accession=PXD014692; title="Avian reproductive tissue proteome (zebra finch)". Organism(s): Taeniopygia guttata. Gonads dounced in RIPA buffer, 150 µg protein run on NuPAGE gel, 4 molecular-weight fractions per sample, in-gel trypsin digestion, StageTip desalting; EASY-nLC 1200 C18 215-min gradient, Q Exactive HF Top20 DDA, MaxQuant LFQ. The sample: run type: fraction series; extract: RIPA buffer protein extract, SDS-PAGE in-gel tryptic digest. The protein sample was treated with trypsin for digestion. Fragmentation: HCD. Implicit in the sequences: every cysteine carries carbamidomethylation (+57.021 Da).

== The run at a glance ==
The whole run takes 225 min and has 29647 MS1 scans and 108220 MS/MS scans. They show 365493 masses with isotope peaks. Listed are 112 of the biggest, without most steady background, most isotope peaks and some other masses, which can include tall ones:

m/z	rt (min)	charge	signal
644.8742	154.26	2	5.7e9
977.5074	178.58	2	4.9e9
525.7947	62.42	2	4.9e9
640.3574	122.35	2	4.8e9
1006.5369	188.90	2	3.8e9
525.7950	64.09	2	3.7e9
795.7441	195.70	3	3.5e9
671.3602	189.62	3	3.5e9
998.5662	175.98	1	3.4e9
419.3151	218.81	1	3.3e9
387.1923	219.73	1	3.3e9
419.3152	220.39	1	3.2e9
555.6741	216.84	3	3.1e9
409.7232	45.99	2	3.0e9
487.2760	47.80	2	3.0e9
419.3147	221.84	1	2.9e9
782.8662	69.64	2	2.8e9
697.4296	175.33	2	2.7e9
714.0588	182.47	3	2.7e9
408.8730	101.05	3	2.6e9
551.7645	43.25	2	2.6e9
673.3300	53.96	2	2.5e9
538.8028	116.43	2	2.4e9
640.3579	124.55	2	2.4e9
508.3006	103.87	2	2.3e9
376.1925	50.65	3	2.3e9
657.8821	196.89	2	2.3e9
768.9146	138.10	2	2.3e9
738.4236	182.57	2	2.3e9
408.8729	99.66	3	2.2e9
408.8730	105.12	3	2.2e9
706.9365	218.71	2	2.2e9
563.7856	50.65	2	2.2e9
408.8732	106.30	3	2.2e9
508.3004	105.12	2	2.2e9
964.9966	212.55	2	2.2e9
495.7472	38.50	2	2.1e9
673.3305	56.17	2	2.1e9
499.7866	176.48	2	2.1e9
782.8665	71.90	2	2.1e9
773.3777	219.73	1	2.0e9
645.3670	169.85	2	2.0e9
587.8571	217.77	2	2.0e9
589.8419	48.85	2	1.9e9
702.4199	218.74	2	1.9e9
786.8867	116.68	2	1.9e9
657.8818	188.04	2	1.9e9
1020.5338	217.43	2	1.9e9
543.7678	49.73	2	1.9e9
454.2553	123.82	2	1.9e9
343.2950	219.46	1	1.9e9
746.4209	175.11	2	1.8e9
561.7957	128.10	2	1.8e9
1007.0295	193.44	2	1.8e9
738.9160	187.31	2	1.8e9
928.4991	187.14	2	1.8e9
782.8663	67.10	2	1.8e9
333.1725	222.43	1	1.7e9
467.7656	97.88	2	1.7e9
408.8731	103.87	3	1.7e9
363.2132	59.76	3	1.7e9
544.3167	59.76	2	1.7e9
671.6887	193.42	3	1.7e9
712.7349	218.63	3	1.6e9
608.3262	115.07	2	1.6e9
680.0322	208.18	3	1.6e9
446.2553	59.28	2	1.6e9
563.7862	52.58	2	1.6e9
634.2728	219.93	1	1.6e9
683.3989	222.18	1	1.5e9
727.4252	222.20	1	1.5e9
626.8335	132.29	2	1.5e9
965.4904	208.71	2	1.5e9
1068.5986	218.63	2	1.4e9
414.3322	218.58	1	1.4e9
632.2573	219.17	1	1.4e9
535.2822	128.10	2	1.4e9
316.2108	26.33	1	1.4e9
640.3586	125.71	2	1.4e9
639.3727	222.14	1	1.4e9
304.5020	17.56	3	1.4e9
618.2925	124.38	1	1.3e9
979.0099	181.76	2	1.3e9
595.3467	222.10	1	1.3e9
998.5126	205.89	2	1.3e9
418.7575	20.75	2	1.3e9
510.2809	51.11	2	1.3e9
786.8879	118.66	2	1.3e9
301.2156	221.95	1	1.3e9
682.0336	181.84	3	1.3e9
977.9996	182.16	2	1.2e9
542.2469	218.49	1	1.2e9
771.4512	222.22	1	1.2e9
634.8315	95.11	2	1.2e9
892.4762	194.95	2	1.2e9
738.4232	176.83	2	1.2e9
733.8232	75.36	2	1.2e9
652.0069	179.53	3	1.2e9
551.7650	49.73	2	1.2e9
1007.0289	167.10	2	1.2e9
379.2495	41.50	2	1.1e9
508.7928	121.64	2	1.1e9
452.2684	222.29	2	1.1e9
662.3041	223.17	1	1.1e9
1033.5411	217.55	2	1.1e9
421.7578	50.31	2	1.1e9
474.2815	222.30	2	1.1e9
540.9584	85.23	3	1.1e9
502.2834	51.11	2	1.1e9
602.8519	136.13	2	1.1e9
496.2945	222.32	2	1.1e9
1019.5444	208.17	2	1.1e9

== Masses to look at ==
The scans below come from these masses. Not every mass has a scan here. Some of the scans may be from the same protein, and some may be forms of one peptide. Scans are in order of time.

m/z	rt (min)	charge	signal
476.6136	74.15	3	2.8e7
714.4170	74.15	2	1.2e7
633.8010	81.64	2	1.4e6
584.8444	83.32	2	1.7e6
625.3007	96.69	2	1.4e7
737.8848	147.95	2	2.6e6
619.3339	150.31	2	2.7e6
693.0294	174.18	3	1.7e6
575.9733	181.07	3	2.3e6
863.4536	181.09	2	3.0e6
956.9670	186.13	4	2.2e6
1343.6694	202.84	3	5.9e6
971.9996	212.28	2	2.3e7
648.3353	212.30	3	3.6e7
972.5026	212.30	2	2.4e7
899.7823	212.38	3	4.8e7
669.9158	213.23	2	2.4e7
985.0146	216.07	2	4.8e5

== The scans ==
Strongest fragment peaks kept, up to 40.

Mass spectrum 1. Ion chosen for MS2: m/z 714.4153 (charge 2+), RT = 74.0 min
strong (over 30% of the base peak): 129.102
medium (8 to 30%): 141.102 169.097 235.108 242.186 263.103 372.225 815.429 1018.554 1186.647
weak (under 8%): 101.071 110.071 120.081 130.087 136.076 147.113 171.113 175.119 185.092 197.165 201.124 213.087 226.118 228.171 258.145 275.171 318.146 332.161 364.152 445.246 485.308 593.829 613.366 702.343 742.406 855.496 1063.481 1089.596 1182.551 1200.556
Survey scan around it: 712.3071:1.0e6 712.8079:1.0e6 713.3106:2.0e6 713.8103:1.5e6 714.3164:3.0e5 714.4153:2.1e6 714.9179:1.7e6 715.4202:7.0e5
Proposed peptide: LKPAYLEQLPQK
Confidence: 0.99
Next best: nothing close
Fragment annotation:
y1	147.113
y2	275.171
y3	372.225
y4	485.308
y5	613.366
y6	742.406
y7	855.496
y8	1018.554
y9	1089.596
y10	1186.647
y10++	593.829
b2	242.186
y1-H2O	129.102
y1-NH3	130.087
y2-NH3	258.145
internal PAY	332.161
internal PAYL	445.246
internal PAYLEQ	702.343
immonium Q	101.071
immonium Y	136.076

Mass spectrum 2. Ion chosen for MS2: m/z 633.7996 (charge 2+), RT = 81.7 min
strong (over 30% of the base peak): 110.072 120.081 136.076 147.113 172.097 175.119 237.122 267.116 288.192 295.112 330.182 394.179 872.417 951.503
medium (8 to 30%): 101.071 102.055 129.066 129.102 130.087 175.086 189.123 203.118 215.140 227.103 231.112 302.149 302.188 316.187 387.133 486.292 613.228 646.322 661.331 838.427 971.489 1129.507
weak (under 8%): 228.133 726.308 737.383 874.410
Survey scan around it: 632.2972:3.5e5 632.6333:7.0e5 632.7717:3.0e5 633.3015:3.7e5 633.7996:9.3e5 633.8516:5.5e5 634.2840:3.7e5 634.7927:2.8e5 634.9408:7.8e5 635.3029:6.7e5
Proposed peptide: M(ox)FVPECPELK at M+1
Confidence: 0.99
Next best: nothing close
Fragment annotation:
y1	147.113
y4	486.292
y5	646.322
y7	872.417
y8	971.489
b2	295.112
b3	394.179
y1-H2O	129.102
y1-NH3	130.087
b2-CH4SO	231.112
b3-CH4SO	330.182
a2	267.116
internal PE	227.103
internal PEC	387.133
internal PECPE	613.228
internal PECPEL	726.308
immonium E	102.055
immonium F	120.081

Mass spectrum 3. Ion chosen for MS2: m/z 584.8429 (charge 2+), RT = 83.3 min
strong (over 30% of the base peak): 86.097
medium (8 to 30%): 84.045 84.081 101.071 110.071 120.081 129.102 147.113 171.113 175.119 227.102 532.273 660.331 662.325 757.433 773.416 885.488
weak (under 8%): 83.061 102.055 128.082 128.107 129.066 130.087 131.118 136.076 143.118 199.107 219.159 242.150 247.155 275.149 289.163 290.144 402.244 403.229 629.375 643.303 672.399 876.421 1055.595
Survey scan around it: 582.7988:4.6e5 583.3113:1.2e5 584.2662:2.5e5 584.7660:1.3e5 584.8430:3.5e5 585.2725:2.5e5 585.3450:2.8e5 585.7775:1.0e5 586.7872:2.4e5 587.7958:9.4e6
Proposed peptide: IGIQQNLLNR
Confidence: 0.99
Next best: nothing close
Fragment annotation:
y1	175.119
y2	289.163
y3	402.244
y5	629.375
y6	757.433
y7	885.488
y9	1055.595
b2	171.113
a2	143.118
internal IQ	242.150
immonium Q-NH3	84.045
immonium L/I	86.097
immonium Q	101.071

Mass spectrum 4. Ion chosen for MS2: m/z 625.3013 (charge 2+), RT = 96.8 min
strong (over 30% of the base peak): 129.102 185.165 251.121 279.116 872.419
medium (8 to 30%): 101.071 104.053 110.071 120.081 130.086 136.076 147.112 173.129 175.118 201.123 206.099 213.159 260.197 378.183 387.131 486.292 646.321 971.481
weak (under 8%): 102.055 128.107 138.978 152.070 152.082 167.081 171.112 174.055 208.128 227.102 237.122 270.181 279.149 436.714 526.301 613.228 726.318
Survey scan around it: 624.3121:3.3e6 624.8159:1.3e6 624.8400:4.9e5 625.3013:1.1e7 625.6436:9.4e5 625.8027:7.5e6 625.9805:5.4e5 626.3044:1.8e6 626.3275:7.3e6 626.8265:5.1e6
Proposed peptide: MFVPECPELK
Confidence: 0.99
Next best: nothing close
Fragment annotation:
y1	147.112
y2	260.197
y4	486.292
y5	646.321
y7	872.419
y7++	436.714
y8	971.481
b2	279.116
b3	378.183
y1-H2O	129.102
y1-NH3	130.086
a2	251.121
internal PE	227.102
internal PEC	387.131
internal PECPE	613.228
immonium E	102.055
immonium M	104.053
immonium F	120.081

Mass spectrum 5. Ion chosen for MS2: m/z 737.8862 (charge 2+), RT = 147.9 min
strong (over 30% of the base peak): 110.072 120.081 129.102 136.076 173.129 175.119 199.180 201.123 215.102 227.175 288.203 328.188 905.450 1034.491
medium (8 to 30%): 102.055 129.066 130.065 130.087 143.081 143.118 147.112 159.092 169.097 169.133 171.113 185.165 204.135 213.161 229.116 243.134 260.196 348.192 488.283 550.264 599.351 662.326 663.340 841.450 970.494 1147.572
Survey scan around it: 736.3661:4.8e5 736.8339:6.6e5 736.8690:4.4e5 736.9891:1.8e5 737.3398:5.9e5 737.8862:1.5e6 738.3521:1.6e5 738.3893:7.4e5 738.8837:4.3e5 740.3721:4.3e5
Proposed peptide: VDLLENQLM(ox)DLR
Confidence: 0.99
Next best: nothing close
Fragment annotation:
y1	175.119
y2	288.203
y4	550.264
y7	905.450
y8	1034.491
y9	1147.572
b2	215.102
b3	328.188
y5-CH4SO	599.351
y7-CH4SO	841.450
y8-CH4SO	970.494
immonium E	102.055

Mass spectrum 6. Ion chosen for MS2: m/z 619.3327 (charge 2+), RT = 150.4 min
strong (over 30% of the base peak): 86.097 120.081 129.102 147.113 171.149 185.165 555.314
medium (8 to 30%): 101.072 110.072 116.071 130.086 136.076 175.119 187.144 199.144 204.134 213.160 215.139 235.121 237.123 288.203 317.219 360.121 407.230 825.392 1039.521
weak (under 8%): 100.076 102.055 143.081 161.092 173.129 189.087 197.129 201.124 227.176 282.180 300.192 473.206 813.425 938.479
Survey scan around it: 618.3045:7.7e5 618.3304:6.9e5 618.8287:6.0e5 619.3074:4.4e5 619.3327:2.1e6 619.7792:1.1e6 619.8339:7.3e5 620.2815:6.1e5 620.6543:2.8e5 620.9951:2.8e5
Proposed peptide: VVTLGYW(ox)DIR
Confidence: 0.70
Next best: something else (confidence 0.30)
Fragment annotation:
y1	175.119
y2	288.203
y6	825.392
y7	938.479
y8	1039.521
b2	199.144
b3	300.192
b3-H2O	282.180
a2	171.149
immonium L/I	86.097
immonium Y	136.076

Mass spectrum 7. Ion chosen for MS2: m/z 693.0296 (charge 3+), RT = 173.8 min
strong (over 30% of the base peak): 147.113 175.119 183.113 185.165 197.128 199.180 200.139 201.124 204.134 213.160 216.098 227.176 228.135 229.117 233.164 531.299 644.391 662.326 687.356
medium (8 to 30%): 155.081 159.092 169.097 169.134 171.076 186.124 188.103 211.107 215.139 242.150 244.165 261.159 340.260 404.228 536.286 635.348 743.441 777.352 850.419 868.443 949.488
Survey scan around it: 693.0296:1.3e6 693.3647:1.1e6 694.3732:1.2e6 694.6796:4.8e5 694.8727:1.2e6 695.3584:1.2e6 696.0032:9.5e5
Proposed peptide: DLLEFPRDDIEVVYTPR
Confidence: 0.80
Next best: something else (confidence 0.20)
Fragment annotation:
y1	175.119
y4	536.286
y5	635.348
y14++	868.443
b2	229.117
b2-H2O	211.107
a2	201.124
precursor-NH3+++	687.356

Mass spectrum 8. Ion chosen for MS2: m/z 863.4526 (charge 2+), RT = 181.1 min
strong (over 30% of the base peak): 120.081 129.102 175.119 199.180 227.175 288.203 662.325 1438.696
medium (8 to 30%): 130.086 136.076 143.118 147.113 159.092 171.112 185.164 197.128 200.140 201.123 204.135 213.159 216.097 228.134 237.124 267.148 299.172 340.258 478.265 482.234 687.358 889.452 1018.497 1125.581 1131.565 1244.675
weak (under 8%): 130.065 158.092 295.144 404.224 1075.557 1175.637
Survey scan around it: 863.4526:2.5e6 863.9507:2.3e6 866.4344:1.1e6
Proposed peptide: (pyro)-QRVDLLENQLMDLR
Confidence: 0.90
Next best: nothing close
Fragment annotation:
y1	175.119
y2	288.203
y7	889.452
y8	1018.497
y10	1244.675
b4	482.234
b12	1438.696
y1-NH3	158.092

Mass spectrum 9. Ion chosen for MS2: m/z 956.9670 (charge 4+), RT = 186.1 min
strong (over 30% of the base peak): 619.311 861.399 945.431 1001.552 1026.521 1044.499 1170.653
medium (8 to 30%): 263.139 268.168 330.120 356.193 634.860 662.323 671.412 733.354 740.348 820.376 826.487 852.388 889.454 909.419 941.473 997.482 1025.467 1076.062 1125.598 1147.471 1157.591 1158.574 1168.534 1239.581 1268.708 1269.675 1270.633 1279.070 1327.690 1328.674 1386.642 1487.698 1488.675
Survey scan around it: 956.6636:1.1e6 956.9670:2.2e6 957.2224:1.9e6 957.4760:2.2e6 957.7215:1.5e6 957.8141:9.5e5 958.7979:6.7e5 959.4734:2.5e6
Proposed peptide: YVELSKDEDFPHELDPLDGELDPGLPSTEDVILK
Confidence: 0.60
Next best: something else (confidence 0.40)
Fragment annotation:
y9	1001.552
y12	1268.708
y12++	634.860
y27+++	997.482
b2	263.139
b15++	909.419
b22++	1279.070
internal PGL	268.168

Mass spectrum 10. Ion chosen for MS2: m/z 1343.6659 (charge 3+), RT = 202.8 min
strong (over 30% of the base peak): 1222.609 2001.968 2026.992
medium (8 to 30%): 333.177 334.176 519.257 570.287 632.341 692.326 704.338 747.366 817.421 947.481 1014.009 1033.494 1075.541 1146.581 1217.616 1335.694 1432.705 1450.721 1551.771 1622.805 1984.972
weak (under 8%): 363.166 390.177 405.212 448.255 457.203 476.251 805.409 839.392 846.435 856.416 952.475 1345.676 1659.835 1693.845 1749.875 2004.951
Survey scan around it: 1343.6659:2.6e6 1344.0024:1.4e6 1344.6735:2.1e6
Proposed peptide: YRM(ox)PFAWTAIHLMNIVSSAGSLERDSTEVEVGTGER at M+3
Confidence: 0.45
Next best: YRMPFAWTAIHLM(ox)NIVSSAGSLERDSTEVEVGTGER at M+3 (confidence 0.10); something else (confidence 0.45)
Fragment annotation, assuming the first:
y5	519.257
y7	747.366
y8	846.435
y20++	1033.494
y30++	1622.805

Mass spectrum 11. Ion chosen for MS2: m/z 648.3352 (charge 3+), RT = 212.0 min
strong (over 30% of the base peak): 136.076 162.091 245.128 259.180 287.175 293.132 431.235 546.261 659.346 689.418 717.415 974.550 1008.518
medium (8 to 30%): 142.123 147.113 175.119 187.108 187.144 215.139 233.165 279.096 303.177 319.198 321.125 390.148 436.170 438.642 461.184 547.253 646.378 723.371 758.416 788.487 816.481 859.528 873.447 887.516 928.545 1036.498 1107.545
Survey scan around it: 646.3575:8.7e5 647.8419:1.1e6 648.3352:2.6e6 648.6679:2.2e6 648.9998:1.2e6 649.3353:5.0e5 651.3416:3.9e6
Proposed peptide: ITFVDFLAYDVLDQQR
Confidence: 0.99
Next best: nothing close
Fragment annotation:
y1	175.119
y2	303.177
y3	431.235
y4	546.261
y5	659.346
y6	758.416
y7	873.447
y8	1036.498
y9	1107.545
b2	215.139
b6	723.371
a2	187.144
immonium Y	136.076
Looks chimeric with: EYSPEVHSAVDKFMSAVASVLAEK, charge 4, m/z 649.32; its peaks: y1 147.113, y6 646.378, y7 717.415, y8 816.481, y9 887.516, y10 974.550

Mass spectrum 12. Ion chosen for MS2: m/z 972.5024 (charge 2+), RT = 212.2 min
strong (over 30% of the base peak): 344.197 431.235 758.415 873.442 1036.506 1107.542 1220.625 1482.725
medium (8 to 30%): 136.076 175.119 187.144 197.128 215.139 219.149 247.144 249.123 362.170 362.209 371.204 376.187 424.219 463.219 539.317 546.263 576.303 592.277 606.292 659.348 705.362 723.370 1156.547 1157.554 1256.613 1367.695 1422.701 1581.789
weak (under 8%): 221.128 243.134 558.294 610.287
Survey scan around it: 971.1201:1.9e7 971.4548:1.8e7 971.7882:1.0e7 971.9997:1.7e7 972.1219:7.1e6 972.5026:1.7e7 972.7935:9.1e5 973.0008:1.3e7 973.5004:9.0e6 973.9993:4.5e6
Proposed peptide: ITFVDFLAYDVLDQQR at M+1
Confidence: 0.99
Next best: nothing close
Fragment annotation:
y1	175.119
y3	431.235
y4	546.263
y5	659.348
y6	758.415
y7	873.442
y8	1036.506
y9	1107.542
y10	1220.625
y11	1367.695
y12	1482.725
y13	1581.789
b2	215.139
b3	362.209
b5	576.303
b6	723.370
b2-H2O	197.128
b3-H2O	344.197
b5-H2O	558.294
b6-H2O	705.362
a2	187.144
internal FV-CO	219.149
internal TF-CO	221.128
internal FV	247.144
internal TF	249.123
internal FVD	362.170
internal DFL	376.187
internal TFVD	463.219
immonium Y	136.076

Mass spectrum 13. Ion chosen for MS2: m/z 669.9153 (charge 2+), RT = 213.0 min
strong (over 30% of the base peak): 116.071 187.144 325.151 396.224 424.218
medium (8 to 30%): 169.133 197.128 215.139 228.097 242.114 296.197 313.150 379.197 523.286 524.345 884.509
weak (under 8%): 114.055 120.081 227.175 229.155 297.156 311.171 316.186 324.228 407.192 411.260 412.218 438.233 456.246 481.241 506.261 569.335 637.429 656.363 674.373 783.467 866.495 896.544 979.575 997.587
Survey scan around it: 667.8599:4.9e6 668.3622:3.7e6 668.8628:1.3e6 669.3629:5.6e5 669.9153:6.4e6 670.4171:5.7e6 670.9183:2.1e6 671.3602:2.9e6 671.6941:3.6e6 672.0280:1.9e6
Proposed peptide: TITSAISPLLLIP
Confidence: 0.99
Next best: nothing close
Fragment annotation:
y1	116.071
y2	229.155
b2	215.139
b3	316.186
b7	674.373
b9	884.509
b10	997.587
y3-H2O	324.228
b2-H2O	197.128
b5-H2O	456.246
b6-H2O	569.335
b7-H2O	656.363
b9-H2O	866.495
b10-H2O	979.575
a2	187.144
internal ISPL	411.260

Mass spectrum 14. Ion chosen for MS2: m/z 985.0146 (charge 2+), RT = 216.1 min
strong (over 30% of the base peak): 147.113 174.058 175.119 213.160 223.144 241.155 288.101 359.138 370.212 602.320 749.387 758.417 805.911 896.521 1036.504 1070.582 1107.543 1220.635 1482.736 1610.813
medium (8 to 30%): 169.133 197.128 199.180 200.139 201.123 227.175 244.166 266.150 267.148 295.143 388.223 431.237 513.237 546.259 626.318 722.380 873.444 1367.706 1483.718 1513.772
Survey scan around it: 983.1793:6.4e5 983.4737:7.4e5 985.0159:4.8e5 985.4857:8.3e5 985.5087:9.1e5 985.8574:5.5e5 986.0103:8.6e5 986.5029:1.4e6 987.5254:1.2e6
Compared with scan 11, this peptide measures about 26.03 Da heavier. Recurring here: scan 11's y1, y3, y4, y6, y7, y8 and y9. Moved by the same mass: that scan's b6 to 749.387.
Proposed peptide: (+26)-ITFVDFLAYDVLDQQR
Confidence: 0.90
Next best: nothing close
Fragment annotation:
y1	175.119
y3	431.237
y4	546.259
y6	758.417
y7	873.444
y8	1036.504
y9	1107.543
y10	1220.635
y11	1367.706
y12	1482.736
b2	241.155
b3	388.223
b5	602.320
b6	749.387
b2-H2O	223.144
b3-H2O	370.212
a2	213.160

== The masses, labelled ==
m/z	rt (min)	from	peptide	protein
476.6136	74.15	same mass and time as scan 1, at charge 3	LKPAYLEQLPQK	Glutathione S-transferase (A0A674H6Z0)
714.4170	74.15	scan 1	LKPAYLEQLPQK	Glutathione S-transferase (A0A674H6Z0)
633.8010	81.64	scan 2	M(ox)FVPECPELK at M+1	Glutathione S-transferase (A0A674H6Z0)
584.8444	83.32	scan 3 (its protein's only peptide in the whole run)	IGIQQNLLNR	POLDIP3 (rests on one peptide)
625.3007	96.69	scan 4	MFVPECPELK	Glutathione S-transferase (A0A674H6Z0)
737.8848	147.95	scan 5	VDLLENQLM(ox)DLR	Glutathione S-transferase (A0A674H6Z0)
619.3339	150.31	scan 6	VVTLGYW(ox)DIR (uncertain)	Glutathione S-transferase (A0A674H6Z0), if the peptide is right
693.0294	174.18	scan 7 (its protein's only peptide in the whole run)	DLLEFPRDDIEVVYTPR (uncertain)	DOCK7, if the peptide is right (rests on one peptide)
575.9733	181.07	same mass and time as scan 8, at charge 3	(pyro)-QRVDLLENQLMDLR	Glutathione S-transferase (A0A674H6Z0)
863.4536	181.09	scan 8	(pyro)-QRVDLLENQLMDLR	Glutathione S-transferase (A0A674H6Z0)
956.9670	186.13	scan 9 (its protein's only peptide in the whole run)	YVELSKDEDFPHELDPLDGELDPGLPSTEDVILK (uncertain)	GIT1, if the peptide is right (rests on one peptide)
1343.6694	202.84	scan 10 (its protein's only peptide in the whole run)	YRM(ox)PFAWTAIHLMNIVSSAGSLERDSTEVEVGTGER at M+3 (only a guess)	DOCK7, if the peptide is right (rests on one peptide)
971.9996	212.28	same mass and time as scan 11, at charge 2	ITFVDFLAYDVLDQQR	Glutathione S-transferase (A0A674H6Z0)
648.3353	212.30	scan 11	ITFVDFLAYDVLDQQR	Glutathione S-transferase (A0A674H6Z0)
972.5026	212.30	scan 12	ITFVDFLAYDVLDQQR at M+1	Glutathione S-transferase (A0A674H6Z0)
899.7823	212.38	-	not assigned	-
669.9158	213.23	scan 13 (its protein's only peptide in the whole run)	TITSAISPLLLIP	ALOX5AP (rests on one peptide)
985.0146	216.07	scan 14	(+26)-ITFVDFLAYDVLDQQR	Glutathione S-transferase (A0A674H6Z0)

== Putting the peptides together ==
- Scans 1, 2, 4, 5, 8, 11, 12 and 14: 5 peptides of Glutathione S-transferase (LOC115490595, A0A674H6Z0). These scans cover residues 95-108, 123-134 and 153-178 of its 220 residues. Scan 6 may belong here too.